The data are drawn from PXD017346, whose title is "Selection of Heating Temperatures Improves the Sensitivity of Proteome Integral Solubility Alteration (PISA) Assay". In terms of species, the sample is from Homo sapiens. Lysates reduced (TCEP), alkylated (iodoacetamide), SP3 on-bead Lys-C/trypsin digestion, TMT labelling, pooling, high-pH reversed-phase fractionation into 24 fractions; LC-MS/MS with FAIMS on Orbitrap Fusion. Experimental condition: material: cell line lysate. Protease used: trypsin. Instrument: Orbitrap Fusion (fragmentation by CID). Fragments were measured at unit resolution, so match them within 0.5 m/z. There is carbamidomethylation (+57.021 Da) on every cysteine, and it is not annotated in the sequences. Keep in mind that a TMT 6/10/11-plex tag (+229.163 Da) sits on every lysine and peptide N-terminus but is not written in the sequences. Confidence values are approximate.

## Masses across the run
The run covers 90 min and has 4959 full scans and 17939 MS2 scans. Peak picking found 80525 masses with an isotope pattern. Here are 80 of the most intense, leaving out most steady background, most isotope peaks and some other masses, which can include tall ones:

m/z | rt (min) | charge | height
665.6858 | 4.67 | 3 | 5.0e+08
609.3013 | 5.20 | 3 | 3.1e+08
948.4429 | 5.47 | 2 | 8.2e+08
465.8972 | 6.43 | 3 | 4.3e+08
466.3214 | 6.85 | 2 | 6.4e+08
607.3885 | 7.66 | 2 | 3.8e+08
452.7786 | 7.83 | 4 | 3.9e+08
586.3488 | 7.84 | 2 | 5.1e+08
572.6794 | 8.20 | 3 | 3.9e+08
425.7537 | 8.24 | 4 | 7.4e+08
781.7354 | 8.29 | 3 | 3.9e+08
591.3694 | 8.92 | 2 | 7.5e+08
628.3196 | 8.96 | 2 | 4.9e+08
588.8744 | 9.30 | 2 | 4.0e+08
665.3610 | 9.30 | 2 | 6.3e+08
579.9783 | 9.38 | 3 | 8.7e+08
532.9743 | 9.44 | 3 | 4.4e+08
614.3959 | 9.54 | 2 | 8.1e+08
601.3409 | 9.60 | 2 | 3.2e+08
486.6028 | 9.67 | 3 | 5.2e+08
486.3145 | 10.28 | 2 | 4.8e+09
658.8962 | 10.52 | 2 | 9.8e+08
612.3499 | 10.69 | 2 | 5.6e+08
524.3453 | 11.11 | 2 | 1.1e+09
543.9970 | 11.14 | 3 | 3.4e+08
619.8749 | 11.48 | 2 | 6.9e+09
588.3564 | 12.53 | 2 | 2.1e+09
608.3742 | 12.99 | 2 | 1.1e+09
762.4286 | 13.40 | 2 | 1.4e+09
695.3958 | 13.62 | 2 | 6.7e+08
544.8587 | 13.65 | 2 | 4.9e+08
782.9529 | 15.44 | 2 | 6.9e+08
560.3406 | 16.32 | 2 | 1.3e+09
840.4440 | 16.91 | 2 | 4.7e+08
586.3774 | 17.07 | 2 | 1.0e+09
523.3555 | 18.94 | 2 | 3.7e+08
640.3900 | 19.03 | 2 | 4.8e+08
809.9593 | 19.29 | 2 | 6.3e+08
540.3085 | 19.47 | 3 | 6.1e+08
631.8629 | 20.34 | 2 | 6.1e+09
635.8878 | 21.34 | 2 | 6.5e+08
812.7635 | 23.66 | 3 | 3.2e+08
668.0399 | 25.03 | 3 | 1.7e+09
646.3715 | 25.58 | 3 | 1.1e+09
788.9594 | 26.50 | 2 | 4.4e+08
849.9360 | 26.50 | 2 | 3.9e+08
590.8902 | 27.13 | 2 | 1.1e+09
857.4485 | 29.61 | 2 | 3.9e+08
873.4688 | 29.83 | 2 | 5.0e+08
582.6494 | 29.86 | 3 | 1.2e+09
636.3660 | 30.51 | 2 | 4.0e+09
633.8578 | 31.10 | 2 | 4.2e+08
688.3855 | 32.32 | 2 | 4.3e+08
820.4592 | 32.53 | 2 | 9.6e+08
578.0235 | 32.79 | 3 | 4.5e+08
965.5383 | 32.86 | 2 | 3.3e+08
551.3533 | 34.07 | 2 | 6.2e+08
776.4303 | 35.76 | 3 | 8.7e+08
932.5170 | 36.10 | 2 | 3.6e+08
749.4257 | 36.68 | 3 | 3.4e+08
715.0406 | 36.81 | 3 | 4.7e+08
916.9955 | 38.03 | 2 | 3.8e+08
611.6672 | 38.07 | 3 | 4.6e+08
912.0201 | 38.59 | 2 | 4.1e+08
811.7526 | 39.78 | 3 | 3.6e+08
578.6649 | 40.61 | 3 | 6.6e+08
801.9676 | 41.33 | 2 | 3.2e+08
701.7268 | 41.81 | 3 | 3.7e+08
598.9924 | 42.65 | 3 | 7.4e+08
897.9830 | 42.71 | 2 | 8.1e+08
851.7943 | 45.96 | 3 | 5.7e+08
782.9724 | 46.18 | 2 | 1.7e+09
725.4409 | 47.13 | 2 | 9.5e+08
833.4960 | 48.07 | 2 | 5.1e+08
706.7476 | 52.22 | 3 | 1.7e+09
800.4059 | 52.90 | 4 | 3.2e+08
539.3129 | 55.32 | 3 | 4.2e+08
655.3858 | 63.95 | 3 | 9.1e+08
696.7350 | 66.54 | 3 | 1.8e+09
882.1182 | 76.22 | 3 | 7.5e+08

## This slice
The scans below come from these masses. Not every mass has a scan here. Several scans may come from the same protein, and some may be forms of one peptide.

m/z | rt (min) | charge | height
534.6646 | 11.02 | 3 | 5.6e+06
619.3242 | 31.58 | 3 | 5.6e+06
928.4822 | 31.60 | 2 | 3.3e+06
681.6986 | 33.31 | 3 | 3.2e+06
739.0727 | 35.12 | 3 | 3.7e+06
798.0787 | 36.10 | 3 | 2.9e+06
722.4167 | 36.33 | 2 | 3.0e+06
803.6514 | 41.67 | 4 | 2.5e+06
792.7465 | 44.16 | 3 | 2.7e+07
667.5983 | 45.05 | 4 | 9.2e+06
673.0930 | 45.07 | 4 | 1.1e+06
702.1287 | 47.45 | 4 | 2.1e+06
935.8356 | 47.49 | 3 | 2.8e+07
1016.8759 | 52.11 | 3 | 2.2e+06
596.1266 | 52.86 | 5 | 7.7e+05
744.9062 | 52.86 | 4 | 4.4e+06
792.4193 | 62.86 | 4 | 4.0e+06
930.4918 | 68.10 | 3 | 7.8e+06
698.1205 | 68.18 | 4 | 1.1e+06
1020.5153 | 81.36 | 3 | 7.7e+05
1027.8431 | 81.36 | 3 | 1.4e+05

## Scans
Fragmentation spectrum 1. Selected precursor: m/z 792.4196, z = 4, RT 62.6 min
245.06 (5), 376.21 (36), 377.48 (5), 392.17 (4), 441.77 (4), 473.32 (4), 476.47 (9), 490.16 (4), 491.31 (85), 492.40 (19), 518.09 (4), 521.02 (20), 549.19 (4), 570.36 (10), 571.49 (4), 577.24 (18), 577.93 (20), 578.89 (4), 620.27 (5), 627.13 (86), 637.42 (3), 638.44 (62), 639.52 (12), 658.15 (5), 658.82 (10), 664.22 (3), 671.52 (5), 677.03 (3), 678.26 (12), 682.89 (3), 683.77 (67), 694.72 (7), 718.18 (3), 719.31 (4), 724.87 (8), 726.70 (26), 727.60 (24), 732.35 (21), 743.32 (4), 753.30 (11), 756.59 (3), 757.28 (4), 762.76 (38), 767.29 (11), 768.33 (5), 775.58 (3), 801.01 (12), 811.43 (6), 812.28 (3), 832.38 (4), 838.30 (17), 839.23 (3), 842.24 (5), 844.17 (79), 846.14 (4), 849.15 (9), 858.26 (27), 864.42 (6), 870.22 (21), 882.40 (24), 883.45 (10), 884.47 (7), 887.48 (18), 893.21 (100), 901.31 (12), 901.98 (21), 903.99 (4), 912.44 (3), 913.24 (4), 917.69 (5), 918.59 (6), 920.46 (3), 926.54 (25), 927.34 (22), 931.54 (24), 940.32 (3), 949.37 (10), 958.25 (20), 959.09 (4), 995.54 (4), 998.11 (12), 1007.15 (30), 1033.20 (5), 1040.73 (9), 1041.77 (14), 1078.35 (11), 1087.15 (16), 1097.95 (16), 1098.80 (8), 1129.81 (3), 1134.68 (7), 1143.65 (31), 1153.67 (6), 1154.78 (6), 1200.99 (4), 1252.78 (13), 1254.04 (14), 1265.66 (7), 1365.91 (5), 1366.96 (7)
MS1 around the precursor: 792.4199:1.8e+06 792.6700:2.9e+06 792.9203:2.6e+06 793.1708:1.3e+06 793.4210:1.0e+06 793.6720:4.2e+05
Ranking:
  QLVLQTGALVLSDNGICCIDEFDK [very high, 99%]
Ions assigned: b10²⁺ 627.13, y2 491.31, b11²⁺ or b4 683.77, y3 638.44, y1 376.21, y12²⁺ 858.26, b16²⁺ 926.54, y5 882.40, b15²⁺ 870.22, b8²⁺ 521.02, y14²⁺ 958.25, y2+i 492.40, b10 1252.78, y3+i 639.52, y13²⁺ 901.31, y4 767.29, y5+i 883.45, b3 570.36, b8 1040.73, y5-H2O 864.42, b5 811.43, b9 1153.67, b11 1365.91, y3-H2O 620.27, y4+i 768.33, y6 995.54, b3+i 571.49, y2-H2O 473.32, b5+i 812.28, b6 912.44

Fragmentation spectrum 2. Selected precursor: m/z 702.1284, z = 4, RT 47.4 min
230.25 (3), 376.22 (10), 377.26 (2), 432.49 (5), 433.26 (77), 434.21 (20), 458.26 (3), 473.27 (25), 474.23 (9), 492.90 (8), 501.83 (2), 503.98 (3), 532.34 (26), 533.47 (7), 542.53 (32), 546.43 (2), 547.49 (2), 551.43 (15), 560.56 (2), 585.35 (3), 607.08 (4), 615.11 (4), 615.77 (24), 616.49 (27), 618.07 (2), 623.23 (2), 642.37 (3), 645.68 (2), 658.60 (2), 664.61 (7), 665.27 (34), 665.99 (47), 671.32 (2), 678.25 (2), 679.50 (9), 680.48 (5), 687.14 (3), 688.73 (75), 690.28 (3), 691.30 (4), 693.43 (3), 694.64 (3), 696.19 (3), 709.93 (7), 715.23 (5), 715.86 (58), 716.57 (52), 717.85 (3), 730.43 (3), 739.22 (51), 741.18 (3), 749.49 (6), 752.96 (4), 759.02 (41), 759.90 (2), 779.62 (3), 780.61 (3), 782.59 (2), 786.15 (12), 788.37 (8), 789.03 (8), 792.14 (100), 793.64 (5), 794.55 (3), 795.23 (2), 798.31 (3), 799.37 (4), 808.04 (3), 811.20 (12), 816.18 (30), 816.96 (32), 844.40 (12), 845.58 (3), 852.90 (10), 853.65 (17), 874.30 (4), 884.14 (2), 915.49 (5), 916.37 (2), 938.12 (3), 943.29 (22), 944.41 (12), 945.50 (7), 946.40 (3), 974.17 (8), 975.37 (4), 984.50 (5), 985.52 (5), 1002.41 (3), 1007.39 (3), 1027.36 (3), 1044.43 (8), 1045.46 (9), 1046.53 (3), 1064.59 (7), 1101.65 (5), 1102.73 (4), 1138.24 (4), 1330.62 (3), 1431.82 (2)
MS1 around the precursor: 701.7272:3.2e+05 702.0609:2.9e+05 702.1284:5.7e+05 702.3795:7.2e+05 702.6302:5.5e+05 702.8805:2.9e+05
Ranking:
  IVSGEAESVEVTPENLQDFVGK [very high, 99%]
Ions assigned: y2 433.26, b12²⁺ 715.86, y11²⁺ 739.22, b11²⁺ 665.27, y3 532.34, b10²⁺ 615.77, y2+i 434.21, b9²⁺ 551.43, y13-NH3²⁺ or y13-H2O²⁺ 844.40, y1 376.22, y13²⁺ 852.90, y4 679.50, y12²⁺ 788.37, y3+i 533.47, b7 915.49, b8-H2O 984.50, b8 1002.41, y1+i 377.26, b7+i 916.37

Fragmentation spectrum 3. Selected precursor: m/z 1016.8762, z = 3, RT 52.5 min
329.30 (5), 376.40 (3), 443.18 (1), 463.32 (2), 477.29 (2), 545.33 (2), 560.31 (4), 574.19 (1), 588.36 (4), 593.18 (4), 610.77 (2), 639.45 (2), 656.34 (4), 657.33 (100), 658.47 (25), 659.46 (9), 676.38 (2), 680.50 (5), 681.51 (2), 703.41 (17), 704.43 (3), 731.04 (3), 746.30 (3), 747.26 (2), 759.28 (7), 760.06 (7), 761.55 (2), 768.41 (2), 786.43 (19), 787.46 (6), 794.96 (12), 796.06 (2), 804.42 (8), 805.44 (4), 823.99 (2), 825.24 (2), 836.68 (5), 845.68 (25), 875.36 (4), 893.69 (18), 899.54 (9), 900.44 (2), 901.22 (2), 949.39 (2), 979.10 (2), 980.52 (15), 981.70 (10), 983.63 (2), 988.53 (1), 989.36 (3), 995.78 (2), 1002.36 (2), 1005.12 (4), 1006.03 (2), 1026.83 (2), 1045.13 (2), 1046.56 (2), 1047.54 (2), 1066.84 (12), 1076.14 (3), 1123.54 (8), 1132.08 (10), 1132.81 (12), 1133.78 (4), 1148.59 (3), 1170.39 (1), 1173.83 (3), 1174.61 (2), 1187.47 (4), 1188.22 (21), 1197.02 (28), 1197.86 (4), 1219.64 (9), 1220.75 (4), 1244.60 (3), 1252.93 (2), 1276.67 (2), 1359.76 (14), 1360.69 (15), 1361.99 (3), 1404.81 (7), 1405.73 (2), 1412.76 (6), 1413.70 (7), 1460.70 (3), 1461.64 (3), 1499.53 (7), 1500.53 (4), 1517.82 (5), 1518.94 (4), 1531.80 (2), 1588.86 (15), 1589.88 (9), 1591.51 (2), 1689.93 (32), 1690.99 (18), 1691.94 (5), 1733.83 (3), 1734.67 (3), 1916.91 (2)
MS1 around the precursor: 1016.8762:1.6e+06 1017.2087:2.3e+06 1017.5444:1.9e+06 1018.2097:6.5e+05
Ranking:
  GAMVASFSPAAGQLATPESFIEPPSK [very high, 99%]
Ions assigned: y4 657.33, b16 1689.93, b22²⁺ 1197.02, b16²⁺ 845.68, y4+i 658.47, y5 786.43, b7 or b17²⁺ 893.69, b16+i 1690.99, b8 980.52, b15 1588.86, y10 1359.76, b15²⁺ 794.96, b20-H2O²⁺ 1066.84, b21²⁺ 1132.08, b8+i 981.70, y6 899.54, b11 1219.64, b15+i 1589.88, b13 1404.81, y5+i 787.46, y10²⁺ 680.50, b14 1517.82, y4²⁺ 329.30, b14+i 1518.94, b4 588.36, b11+i 1220.75, y11 1460.70, b10 1148.59, y1 376.40, y9-H2O 1244.60, y11+i 1461.64, b6 746.30, y11²⁺ 731.04, y7 1046.56, y12 1531.80, y4-H2O 639.45, y5-H2O 768.41, b13+i 1405.73, y6+i 900.44, y2 463.32, b12 1276.67

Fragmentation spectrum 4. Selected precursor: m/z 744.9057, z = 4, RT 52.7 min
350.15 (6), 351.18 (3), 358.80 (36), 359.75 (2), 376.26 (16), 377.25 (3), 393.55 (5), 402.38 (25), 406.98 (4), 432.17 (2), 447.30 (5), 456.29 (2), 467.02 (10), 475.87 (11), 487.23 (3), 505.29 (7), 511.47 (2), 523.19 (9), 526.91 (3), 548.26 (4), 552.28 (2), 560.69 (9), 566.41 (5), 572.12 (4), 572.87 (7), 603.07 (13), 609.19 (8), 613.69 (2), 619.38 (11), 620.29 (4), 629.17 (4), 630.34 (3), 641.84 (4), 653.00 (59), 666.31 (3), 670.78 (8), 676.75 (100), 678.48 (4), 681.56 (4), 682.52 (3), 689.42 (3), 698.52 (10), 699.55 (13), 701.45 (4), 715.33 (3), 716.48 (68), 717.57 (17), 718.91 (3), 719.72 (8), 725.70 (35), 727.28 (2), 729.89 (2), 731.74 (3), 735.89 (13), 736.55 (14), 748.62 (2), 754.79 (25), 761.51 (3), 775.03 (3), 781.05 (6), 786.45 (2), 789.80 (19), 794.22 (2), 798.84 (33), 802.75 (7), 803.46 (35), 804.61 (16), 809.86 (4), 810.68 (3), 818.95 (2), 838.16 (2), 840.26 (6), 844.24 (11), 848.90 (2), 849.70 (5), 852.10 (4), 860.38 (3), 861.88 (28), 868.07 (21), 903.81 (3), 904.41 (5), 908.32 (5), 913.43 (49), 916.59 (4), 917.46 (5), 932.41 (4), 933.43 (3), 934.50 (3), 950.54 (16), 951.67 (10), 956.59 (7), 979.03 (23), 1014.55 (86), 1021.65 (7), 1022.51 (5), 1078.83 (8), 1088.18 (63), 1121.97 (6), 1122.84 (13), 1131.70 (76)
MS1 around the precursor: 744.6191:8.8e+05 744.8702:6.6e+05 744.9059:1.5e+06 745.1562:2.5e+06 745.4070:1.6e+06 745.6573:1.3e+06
Ranking:
  QVQNLVFHSLTVTQMAFSPNEK [very high, 99%]
Ions assigned: b16²⁺ 1014.55, y4 716.48, b14²⁺ 913.43, y4²⁺ 358.80, y5 803.46, b12²⁺ 798.84, y5²⁺ 402.38, b15²⁺ 979.03, y4+i 717.57, y6 950.54, y5+i 804.61, y1 376.26, y3 619.38, y6²⁺ 475.87, y6+i 951.67, b10²⁺ or y4-H2O 698.52, y7 1021.65, y2 505.29, y7+i 1022.51, y3+i 620.29, y1+i 377.25, y5-NH3 786.45

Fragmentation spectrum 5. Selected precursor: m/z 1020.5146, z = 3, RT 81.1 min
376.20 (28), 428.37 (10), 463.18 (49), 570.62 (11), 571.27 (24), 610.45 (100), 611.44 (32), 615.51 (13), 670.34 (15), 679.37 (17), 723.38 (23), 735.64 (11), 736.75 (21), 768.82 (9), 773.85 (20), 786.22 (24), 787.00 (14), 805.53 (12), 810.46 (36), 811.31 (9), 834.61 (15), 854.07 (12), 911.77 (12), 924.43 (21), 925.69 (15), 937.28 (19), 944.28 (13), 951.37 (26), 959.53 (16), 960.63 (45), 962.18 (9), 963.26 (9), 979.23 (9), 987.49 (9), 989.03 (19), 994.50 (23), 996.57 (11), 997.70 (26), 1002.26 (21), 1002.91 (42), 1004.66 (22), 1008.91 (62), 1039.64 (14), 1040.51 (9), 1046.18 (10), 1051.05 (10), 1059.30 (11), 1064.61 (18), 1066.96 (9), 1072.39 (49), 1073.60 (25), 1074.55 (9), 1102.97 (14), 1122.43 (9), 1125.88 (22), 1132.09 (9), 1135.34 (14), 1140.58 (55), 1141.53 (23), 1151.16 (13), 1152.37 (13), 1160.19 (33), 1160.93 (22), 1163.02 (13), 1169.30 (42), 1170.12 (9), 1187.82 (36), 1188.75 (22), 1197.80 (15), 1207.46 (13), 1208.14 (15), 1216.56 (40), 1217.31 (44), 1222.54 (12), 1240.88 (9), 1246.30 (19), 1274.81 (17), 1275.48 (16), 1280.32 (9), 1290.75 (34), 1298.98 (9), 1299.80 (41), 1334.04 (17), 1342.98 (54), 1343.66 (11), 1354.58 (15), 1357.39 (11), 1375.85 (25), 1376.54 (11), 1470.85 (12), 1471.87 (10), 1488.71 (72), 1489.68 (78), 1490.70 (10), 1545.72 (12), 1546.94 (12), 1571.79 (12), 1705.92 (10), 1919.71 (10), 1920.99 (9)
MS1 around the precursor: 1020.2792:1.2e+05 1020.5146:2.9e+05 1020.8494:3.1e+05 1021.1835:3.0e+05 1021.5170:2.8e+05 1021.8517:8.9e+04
Ranking:
  DLLSDWLDSTLGCDVTDNSIFSK [very high, 99%]
Ions assigned: y3 610.45, b11+i 1489.68, b11 1488.71, y8 1140.58, b22²⁺ 1342.98, y2 463.18, b7 1072.39, b15²⁺ 960.63, b19²⁺ 1169.30, b20-H2O²⁺ 1216.56, y5 810.46, b19-H2O²⁺ 1160.19, y3+i 611.44, y1 376.20, b10 1375.85, b3 571.27, y12²⁺ 786.22, y16²⁺ 994.50, y8+i 1141.53, y4 723.38, b18²⁺ 1125.88, y6 924.43, y15²⁺ 937.28, b6 959.53, y10 1354.58, y7 1039.64, b12 1545.72, y12 1571.79, y9-NH3 1222.54, b13 1705.92, b15 1919.71, y17²⁺ 1051.05, b21²⁺ 1298.98, y5+i 811.31, y7+i 1040.51

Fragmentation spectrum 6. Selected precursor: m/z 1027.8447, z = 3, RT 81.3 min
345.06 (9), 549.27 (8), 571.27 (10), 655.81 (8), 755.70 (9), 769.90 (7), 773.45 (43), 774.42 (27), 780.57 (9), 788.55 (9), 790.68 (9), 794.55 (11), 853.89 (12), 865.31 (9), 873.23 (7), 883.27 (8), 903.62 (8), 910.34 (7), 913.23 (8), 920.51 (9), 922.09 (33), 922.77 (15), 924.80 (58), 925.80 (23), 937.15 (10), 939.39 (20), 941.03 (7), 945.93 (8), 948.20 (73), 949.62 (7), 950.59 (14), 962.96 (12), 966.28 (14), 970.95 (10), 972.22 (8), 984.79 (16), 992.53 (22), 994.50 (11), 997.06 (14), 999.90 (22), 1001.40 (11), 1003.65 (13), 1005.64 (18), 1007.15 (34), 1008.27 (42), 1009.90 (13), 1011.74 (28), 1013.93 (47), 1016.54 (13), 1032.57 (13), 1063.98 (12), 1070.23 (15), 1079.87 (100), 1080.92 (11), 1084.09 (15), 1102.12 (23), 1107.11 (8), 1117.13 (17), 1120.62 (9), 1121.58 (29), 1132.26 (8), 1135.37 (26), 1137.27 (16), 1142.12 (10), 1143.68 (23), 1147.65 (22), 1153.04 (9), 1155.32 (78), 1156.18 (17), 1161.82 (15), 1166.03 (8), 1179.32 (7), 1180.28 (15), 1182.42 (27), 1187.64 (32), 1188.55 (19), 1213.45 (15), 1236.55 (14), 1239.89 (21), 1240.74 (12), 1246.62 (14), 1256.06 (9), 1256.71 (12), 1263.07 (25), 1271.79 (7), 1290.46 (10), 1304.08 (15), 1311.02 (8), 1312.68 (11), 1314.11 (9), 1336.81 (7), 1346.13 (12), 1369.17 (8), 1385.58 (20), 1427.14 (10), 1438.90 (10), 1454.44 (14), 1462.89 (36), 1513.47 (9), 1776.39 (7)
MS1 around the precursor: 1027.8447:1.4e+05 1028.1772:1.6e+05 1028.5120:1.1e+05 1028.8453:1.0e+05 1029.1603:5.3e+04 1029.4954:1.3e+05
Ranking:
  DLLSDWLDSTLGCDVTDNSIFSK, carrying a sodium ion in place of a proton (+21.982 Da) at an undetermined site [low, 40%]
  other [low, 60%]
Ions assigned: b17²⁺ 1079.87, y18²⁺ 1155.32, y15²⁺ 948.20, y6 924.80, b5 or b12²⁺ 773.45, b14²⁺ 922.09, b8 1187.64, y6+i 925.80, y9 1239.89, b8+i 1188.55, y16²⁺ 1005.64, b19²⁺ 1180.28, b20²⁺ 1236.55, y9+i 1240.74, y13²⁺ or b13²⁺ 853.89, y21²⁺ 1312.68, b3 or y8²⁺ 571.27, y20²⁺ 1256.06, b14-H2O²⁺ 913.23, y22²⁺ 1369.17

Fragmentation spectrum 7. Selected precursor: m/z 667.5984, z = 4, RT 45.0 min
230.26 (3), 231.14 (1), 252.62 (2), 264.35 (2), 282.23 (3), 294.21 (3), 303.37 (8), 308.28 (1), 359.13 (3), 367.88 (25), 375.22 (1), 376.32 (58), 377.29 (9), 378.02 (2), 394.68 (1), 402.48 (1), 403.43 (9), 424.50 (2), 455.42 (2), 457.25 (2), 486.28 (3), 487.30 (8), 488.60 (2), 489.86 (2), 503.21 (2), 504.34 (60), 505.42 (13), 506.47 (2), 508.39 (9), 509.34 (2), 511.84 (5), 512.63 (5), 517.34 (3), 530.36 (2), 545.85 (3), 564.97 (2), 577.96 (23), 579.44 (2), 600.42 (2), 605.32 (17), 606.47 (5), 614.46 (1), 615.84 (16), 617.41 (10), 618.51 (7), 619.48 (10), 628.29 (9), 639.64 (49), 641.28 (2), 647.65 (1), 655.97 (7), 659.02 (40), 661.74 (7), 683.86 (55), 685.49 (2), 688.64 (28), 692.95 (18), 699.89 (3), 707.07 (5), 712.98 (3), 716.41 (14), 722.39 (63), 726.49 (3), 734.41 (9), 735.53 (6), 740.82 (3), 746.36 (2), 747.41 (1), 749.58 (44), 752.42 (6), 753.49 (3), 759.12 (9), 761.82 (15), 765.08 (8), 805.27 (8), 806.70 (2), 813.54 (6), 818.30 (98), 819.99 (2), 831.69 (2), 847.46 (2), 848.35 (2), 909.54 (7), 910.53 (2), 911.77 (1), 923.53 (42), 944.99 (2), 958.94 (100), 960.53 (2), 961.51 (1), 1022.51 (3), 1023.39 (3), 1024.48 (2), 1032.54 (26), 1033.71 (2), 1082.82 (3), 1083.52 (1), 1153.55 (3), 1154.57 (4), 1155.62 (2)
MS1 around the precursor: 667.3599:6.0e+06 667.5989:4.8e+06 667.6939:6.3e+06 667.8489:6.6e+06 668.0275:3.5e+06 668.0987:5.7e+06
Ranking:
  GDTFSCMVGHEALPLAFTQK [very high, 99%]
Ions assigned: b16²⁺ 958.94, b13²⁺ 818.30, y17³⁺ 722.39, y2 504.34, y1 376.32, y3 605.32, b12²⁺ or y12-H2O²⁺ 761.82, y2+i 505.42, y1+i 377.29, y4-H2O 734.41, y2-NH3 487.30, y4 752.42, y3+i 606.47, y4+i 753.49

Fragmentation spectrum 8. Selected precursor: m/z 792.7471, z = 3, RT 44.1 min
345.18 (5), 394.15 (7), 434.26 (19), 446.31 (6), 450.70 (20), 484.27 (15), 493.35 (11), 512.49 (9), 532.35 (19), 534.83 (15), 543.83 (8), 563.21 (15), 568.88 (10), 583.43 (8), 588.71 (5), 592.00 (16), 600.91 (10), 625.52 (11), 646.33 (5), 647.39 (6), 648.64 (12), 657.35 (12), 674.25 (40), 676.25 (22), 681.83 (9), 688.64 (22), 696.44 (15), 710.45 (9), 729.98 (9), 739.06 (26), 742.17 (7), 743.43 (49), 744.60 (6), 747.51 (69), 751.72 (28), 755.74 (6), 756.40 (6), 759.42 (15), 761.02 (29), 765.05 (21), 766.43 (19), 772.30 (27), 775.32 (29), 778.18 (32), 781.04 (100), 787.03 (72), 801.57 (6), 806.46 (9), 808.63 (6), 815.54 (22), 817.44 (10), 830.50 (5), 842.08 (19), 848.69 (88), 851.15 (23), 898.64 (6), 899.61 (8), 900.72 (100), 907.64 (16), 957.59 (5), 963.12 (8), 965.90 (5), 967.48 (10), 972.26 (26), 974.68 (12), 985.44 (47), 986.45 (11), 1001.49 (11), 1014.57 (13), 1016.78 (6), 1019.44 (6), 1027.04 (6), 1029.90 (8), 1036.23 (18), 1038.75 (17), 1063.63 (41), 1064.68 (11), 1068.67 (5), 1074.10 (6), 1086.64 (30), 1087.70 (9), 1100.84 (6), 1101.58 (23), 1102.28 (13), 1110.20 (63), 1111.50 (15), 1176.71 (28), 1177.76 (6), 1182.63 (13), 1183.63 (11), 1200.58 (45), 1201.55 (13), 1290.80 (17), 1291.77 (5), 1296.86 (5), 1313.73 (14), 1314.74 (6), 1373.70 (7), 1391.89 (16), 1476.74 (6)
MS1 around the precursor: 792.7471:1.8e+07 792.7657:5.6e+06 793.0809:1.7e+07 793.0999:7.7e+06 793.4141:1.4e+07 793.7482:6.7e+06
Ranking:
  DTPMLLYLNTHTALEQMR [very high, 99%]
Ions assigned: b6 900.72, y7 848.69, parent-H2O³⁺ 787.03, y6 747.51, y8 985.44, y10 1200.58, b7 1063.63, b4 674.25, y9 1086.64, b8 1176.71, b15²⁺ 972.26, y12²⁺ 739.06, b17²⁺ 1101.58, b13²⁺ 851.15, b12²⁺ 815.54, y5 676.25, b11²⁺ 765.05, y3 434.26, b13-H2O²⁺ 842.08, b16²⁺ 1036.23, b9 1290.80, b14²⁺ 907.64, b10 1391.89, b10²⁺ 696.44, y4 563.21, y11 1313.73, y10+i 1201.55, y11²⁺ 657.35, y8²⁺ or y12³⁺ 493.35, y8+i 986.45, b7+i 1064.68, y10²⁺ 600.91, y8-H2O 967.48, y9+i 1087.70, b15-H2O²⁺ 963.12, y9²⁺ 543.83, b10-H2O 1373.70, y12 1476.74, y17²⁺ 1016.78, b14-H2O²⁺ 898.64, b2 446.31, b8+i 1177.76, b16-H2O²⁺ 1027.04, y11+i 1314.74, y7-H2O 830.50, b9+i 1291.77, y16²⁺ 965.90, b1 345.18, y9-H2O 1068.67

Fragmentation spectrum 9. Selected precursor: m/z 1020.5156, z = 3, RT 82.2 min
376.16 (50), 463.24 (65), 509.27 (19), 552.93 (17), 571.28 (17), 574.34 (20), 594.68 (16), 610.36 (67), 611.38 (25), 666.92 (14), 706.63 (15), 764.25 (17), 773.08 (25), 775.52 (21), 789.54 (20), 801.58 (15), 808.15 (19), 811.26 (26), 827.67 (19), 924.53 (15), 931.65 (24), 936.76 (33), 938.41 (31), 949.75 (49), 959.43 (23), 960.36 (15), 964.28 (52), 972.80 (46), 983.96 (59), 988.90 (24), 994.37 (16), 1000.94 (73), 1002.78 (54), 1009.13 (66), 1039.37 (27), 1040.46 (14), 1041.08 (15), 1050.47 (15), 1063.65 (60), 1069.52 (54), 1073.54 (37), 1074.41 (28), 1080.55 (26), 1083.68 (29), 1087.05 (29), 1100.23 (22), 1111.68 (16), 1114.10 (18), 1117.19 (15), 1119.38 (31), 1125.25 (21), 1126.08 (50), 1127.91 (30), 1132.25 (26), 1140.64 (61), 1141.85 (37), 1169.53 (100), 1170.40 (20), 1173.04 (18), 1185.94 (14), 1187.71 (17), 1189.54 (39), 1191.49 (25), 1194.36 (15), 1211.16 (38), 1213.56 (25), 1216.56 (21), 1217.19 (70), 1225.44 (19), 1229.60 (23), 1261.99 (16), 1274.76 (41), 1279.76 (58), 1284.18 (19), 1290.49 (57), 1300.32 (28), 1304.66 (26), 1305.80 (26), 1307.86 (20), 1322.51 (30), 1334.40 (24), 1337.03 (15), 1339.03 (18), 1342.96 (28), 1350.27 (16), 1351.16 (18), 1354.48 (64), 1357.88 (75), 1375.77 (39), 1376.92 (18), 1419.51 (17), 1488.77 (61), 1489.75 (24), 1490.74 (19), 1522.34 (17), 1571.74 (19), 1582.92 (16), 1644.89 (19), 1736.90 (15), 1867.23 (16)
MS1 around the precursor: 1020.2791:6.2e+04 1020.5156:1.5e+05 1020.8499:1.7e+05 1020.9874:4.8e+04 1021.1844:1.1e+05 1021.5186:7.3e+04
Same precursor as scan 5. Recurring here: scan 5's y2, y3, y6, y7, y8, y10, y12 and y16²⁺.
Ranking:
  DLLSDWLDSTLGCDVTDNSIFSK [very high, 99%]
Ions assigned: b19²⁺ or b8-H2O 1169.53, y3 610.36, y2 463.24, y10 1354.48, b11 1488.77, y8 1140.64, y1 376.16, b9 1274.76, b10 1375.77, y15²⁺ 936.76, b22²⁺ 1342.96, y7 1039.37, y3+i 611.38, b11+i 1489.75, b6 959.43, b20-H2O²⁺ 1216.56, b20²⁺ 1225.44, y12 1571.74, b10+i 1376.92, b8 1187.71, b3 571.28, y16²⁺ 994.37, y6 924.53, b6+i 960.36, y7+i 1040.46

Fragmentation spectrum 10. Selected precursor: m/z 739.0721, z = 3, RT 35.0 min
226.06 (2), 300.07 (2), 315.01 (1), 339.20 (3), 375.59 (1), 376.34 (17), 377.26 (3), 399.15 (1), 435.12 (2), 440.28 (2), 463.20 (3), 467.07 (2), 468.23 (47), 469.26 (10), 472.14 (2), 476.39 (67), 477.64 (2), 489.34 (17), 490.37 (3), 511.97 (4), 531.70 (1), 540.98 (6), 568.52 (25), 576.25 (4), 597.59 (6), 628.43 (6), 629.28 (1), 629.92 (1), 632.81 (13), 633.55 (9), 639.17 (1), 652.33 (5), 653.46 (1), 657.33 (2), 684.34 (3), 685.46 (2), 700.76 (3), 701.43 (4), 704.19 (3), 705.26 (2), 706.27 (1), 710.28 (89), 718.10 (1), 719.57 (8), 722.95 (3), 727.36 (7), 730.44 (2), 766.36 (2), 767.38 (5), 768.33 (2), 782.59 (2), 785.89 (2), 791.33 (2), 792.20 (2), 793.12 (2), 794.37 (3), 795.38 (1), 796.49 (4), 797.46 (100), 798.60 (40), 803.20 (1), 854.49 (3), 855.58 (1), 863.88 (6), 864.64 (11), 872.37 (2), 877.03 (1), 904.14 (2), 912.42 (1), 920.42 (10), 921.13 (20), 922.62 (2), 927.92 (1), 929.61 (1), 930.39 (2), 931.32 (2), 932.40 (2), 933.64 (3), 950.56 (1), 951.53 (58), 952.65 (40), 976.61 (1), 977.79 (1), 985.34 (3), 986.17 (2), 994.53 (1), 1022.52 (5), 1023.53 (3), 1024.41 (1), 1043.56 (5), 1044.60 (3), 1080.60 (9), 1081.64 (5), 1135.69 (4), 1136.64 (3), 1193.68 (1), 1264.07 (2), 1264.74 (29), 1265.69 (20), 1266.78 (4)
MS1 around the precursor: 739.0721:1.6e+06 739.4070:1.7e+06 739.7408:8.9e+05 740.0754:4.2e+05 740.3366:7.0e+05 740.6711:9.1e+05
Ranking:
  QNPDIPQLEPSDYLK [very high, 99%]
Ions assigned: b5 797.46, y10²⁺ 710.28, y6²⁺ 476.39, y6 951.53, y6+i 952.65, b5+i 798.60, b9 1264.74, b8²⁺ 568.52, b9+i 1265.69, y1 376.34, y2 489.34, b9²⁺ 632.81, b14²⁺ or y14-H2O²⁺ 920.42, y7 1080.60, y8²⁺ 597.59, y7²⁺ 540.98, y4 767.38, y7+i 1081.64, b7 1022.52, b7²⁺ 511.97, b8 1135.69, y5 854.49, y6-H2O 933.64, b7+i 1023.53, y1+i 377.26, b8+i 1136.64, y2+i 490.37, b4 684.34, y4+i 768.33, y11²⁺ 766.36, y5+i 855.58

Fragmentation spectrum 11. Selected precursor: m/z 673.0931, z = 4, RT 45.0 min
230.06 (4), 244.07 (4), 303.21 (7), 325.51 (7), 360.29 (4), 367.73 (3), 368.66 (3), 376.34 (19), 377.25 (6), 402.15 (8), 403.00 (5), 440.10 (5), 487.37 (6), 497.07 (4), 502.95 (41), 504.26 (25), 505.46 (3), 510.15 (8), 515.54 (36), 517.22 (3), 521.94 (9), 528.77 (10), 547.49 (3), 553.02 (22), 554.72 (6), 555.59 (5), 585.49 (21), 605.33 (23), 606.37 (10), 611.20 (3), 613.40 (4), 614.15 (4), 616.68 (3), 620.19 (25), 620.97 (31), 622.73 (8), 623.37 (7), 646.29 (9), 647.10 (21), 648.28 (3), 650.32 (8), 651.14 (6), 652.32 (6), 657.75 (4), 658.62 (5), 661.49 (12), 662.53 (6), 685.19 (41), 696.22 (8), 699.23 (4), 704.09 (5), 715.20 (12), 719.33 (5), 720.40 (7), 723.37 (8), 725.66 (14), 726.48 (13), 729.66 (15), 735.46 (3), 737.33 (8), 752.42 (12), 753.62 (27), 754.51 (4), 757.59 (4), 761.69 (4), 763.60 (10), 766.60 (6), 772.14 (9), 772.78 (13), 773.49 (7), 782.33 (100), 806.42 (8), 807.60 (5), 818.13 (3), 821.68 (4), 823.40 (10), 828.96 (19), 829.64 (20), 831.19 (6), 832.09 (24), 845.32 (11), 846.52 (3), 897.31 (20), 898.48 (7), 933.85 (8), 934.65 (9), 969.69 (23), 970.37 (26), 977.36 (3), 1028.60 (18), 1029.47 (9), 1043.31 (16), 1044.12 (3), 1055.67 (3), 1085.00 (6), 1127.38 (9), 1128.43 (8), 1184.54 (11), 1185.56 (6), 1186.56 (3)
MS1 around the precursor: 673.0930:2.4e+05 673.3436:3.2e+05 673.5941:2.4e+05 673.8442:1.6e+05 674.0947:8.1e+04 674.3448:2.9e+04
Ranking: no confident match

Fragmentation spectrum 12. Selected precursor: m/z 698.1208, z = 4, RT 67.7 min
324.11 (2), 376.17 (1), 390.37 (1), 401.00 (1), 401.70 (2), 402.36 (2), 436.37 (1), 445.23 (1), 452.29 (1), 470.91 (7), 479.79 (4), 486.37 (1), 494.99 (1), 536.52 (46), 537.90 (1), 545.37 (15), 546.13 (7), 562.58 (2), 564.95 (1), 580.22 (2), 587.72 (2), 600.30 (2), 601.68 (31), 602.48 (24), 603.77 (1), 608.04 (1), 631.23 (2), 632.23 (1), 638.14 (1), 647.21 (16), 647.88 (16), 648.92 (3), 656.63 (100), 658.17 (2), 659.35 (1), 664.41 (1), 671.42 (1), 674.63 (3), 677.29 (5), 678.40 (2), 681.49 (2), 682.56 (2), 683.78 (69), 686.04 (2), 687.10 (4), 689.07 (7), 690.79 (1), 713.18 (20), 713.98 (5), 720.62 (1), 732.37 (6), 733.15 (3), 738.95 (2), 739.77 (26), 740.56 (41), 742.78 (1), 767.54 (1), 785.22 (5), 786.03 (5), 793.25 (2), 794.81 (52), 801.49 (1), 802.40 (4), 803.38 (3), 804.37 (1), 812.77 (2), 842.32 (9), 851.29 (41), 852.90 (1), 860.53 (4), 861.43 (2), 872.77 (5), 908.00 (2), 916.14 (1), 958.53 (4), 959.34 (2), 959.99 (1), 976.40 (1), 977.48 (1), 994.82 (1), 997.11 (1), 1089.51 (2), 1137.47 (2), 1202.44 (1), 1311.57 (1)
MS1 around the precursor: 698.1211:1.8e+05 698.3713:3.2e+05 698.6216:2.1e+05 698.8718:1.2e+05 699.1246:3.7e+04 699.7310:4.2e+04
Ranking:
  CLDAISSLLYLPPEQQTDDLLR [very high, 99%]
Ions assigned: y11²⁺ 656.63, y13²⁺ 794.81, y14²⁺ 851.29, b11²⁺ 739.77, y12²⁺ 713.18, y11-H2O²⁺ 647.21, b8²⁺ 545.37, y6 732.37, b7-H2O 958.53, y7 860.53, b5 802.40, b8 1089.51, y5 631.23, b7-H2O+i 959.34, y7+i 861.43

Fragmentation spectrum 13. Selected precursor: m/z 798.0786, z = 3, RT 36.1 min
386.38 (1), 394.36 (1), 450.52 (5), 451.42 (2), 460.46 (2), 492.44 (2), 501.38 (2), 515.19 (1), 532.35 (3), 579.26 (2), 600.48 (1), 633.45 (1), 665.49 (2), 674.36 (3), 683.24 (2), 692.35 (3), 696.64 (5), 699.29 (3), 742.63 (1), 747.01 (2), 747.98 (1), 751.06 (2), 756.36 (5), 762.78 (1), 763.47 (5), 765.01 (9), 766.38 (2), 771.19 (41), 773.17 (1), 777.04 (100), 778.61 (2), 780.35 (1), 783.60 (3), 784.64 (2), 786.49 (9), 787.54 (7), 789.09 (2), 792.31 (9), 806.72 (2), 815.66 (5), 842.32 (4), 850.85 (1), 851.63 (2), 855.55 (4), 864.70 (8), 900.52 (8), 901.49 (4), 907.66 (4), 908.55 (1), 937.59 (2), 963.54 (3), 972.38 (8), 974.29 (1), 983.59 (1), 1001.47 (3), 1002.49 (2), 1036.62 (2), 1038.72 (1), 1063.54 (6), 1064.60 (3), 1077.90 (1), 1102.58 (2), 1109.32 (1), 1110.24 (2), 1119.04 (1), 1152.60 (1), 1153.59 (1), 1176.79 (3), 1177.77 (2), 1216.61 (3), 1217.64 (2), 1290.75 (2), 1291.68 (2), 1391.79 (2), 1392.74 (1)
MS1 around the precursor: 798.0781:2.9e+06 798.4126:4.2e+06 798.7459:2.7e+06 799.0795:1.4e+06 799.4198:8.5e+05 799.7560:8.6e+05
Against scan 8, the neutral mass is about 15.99 Da heavier. Shared peaks include that scan's b6, b7, b8, b10²⁺, b11²⁺, b12²⁺, b14²⁺ and b15²⁺. Shifted by that mass: scan 8's y4 to 579.26, y5 to 692.35, y6 to 763.47, y7 to 864.70, y8 to 1001.47.
Ranking:
  DTPMLLYLNTHTALEQM[Oxidation]R [very high, 99%]
Ions assigned: b11²⁺ 765.01, parent-H2O³⁺ 792.31, y7 864.70, b15²⁺ 972.38, b6 900.52, b7 1063.54, y6 763.47, b12²⁺ 815.66, b10²⁺ 696.64, b6+i 901.49, b14²⁺ 907.66, b8 1176.79, b7+i 1064.60, y8 1001.47, y10 1216.61, y5 692.35, y8+i 1002.49, y4 579.26, b8+i 1177.77, y10+i 1217.64

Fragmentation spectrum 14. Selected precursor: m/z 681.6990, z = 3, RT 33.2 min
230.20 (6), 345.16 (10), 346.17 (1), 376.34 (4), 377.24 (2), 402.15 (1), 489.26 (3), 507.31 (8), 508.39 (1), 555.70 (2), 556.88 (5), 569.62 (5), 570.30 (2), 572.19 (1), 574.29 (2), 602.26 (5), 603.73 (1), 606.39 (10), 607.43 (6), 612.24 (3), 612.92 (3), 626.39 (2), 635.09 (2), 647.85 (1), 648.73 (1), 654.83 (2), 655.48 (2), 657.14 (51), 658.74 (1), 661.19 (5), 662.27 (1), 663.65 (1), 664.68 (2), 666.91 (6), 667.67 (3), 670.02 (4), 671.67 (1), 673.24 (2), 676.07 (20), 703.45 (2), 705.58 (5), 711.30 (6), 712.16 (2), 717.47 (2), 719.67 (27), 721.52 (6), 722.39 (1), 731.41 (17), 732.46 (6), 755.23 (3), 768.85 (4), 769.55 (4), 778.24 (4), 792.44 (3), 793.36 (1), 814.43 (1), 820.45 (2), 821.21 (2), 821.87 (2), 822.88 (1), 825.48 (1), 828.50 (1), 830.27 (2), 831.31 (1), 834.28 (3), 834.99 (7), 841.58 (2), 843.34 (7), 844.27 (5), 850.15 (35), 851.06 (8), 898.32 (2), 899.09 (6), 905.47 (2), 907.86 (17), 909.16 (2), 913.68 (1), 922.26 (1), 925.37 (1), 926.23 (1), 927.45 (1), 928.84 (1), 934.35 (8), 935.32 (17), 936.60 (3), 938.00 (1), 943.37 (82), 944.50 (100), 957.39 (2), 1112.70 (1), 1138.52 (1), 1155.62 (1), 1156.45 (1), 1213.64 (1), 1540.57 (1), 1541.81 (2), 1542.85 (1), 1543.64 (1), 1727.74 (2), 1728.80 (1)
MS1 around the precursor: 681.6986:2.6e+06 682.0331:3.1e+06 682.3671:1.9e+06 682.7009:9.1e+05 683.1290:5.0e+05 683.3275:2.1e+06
Ranking:
  DGSLEVTGQLGEVMK with a sodium ion in place of a proton (+21.982 Da); the site is not settled [high, 90%]
Ions assigned: y10²⁺ 657.14, y14²⁺ 850.15, b12²⁺ 719.67, parent-H2O³⁺ 676.07, b5 731.41, y3 606.39, b1 345.16, y2 507.31, b5+i 732.46, y11²⁺ 721.52, y8²⁺ 556.88, b4 602.26, y1 376.34, y12²⁺ 778.24, a5 703.45, b11-H2O²⁺ 635.09, y1+i 377.24, y2+i 508.39

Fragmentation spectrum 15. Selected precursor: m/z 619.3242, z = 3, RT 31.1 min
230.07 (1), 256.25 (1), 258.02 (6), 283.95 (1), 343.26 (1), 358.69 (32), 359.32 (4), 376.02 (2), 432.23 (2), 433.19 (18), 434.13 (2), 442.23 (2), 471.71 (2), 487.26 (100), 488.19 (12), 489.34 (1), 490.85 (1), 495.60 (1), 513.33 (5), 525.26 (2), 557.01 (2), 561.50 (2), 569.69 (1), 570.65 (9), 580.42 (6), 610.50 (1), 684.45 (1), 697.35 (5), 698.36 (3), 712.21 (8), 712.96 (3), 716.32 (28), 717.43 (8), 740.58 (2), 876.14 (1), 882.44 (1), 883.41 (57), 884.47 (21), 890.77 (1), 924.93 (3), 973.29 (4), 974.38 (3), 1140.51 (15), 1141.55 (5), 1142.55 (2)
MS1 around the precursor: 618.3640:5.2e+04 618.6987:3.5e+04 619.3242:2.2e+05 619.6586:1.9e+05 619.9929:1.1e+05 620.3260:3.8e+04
Ranking:
  PGEPSWPCPWGK [very high, 99%]
Ions assigned: y6²⁺ 487.26, b6 883.41, y4²⁺ 358.69, y4 716.32, b6+i 884.47, y2 433.19, b8 1140.51, b8²⁺ 570.65, y4+i 717.43, b10²⁺ 712.21, y7²⁺ 580.42, b5 697.35, b8+i 1141.55, b3 513.33, y6 973.29, b6²⁺ 442.23, y2+i 434.13

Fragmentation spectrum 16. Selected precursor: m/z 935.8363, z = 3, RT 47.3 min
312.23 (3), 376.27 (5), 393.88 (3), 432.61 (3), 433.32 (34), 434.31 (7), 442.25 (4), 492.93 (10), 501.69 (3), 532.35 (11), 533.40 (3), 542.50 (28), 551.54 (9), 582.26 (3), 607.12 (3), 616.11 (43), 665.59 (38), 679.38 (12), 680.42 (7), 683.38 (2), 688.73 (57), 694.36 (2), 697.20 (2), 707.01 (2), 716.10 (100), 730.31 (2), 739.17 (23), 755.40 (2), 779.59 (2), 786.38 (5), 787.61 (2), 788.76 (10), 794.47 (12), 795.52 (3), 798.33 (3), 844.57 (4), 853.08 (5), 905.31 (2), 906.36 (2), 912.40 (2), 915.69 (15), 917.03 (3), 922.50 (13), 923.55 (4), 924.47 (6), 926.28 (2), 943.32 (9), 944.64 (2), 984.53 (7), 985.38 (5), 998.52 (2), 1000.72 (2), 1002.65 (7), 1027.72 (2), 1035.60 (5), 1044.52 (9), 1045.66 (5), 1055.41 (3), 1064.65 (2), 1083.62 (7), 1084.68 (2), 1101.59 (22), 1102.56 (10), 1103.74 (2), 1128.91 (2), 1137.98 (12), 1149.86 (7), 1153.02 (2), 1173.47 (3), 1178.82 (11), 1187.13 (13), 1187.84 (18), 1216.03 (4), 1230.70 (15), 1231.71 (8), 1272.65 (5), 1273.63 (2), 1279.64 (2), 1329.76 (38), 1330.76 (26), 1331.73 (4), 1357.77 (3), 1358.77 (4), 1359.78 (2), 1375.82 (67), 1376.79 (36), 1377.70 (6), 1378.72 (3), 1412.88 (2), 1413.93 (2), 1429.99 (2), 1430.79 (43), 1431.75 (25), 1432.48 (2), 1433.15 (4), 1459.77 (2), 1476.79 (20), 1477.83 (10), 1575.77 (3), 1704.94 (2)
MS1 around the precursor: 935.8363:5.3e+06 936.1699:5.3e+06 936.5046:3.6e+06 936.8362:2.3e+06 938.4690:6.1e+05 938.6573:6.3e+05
The same neutral mass as scan 2, at another charge and at about the same time. Recurring here: that scan's b12²⁺, y1, y2, y3, y4, y11²⁺, y12²⁺ and y13²⁺.
Ranking:
  IVSGEAESVEVTPENLQDFVGK [very high, 99%]
Ions assigned: b12²⁺ 716.10, y10 1375.82, y10²⁺ 688.73, b12 1430.79, b10²⁺ 616.11, b11 1329.76, b11²⁺ 665.59, y10+i 1376.79, y2 433.32, b11+i 1330.76, b12+i 1431.75, y11²⁺ 739.17, b9 1101.59, y11 1476.79, b10 1230.70, b7 915.69, b20²⁺ 1187.13, y6 922.50, b19²⁺ 1137.98, y4 679.38, y5 794.47, y3 532.35, y11+i 1477.83, y12²⁺ 788.76, b9+i 1102.56, b9²⁺ 551.54, b10+i 1231.71, b9-H2O 1083.62, b8-H2O 984.53, b8 1002.65, y2+i 434.31, y7 1035.60, y1 376.27, b6 786.38, b8-H2O+i 985.38, y13²⁺ 853.08, y6+i 923.55, y10-NH3 1358.77, b2 442.25, y5+i 795.52, y3+i 533.40, y10-H2O 1357.77, y11-NH3 1459.77, y13 1704.94, y10-NH3+i 1359.78, b9-H2O+i 1084.68, b13-H2O²⁺ 755.40

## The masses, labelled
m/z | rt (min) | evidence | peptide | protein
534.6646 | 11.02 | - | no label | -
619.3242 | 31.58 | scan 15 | PGEPSWPCPWGK | CARS1
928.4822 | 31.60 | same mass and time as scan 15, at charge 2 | PGEPSWPCPWGK | CARS1
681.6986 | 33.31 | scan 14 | DGSLEVTGQLGEVMK with a sodium ion in place of a proton (+21.982 Da); the site is not settled | LONP1
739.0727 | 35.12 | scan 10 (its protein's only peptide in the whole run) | QNPDIPQLEPSDYLK | EHHADH (rests on one peptide)
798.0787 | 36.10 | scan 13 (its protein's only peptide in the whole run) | DTPMLLYLNTHTALEQM[Oxidation]R | CLP1 (rests on one peptide)
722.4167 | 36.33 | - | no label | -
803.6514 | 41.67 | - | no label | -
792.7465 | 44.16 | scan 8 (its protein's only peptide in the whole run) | DTPMLLYLNTHTALEQMR | CLP1 (rests on one peptide)
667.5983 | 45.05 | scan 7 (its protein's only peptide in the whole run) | GDTFSCMVGHEALPLAFTQK | IGHA1 (rests on one peptide)
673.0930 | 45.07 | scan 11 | no label | -
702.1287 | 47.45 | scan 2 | IVSGEAESVEVTPENLQDFVGK | LONP1
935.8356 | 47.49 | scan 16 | IVSGEAESVEVTPENLQDFVGK | LONP1
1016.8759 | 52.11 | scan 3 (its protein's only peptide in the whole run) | GAMVASFSPAAGQLATPESFIEPPSK | DCP1A (rests on one peptide)
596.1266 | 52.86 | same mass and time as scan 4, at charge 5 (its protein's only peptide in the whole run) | QVQNLVFHSLTVTQMAFSPNEK | ELP2 (rests on one peptide)
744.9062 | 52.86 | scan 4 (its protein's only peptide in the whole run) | QVQNLVFHSLTVTQMAFSPNEK | ELP2 (rests on one peptide)
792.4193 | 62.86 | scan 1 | QLVLQTGALVLSDNGICCIDEFDK | MCM4
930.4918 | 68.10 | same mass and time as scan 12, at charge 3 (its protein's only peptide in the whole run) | CLDAISSLLYLPPEQQTDDLLR | PSMD5 (rests on one peptide)
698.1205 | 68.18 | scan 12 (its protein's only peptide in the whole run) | CLDAISSLLYLPPEQQTDDLLR | PSMD5 (rests on one peptide)
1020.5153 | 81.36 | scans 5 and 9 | DLLSDWLDSTLGCDVTDNSIFSK | CARS1
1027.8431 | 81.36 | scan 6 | DLLSDWLDSTLGCDVTDNSIFSK + a sodium ion in place of a proton (+21.982 Da) (site open) (only a guess) | CARS1, if the peptide is right

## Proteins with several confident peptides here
- Scans 2, 14 and 16: 2 peptides of Lon protease homolog, mitochondrial (LONP1, P36776). These scans cover residues 727-748 and 797-811 of its 959 residues.
- Scans 5, 9 and 15: 2 peptides of Cysteine--tRNA ligase, cytoplasmic (CARS1, P49589). These scans cover residues 192-214 and 328-339 of its 748 residues. Scan 6 may belong here too.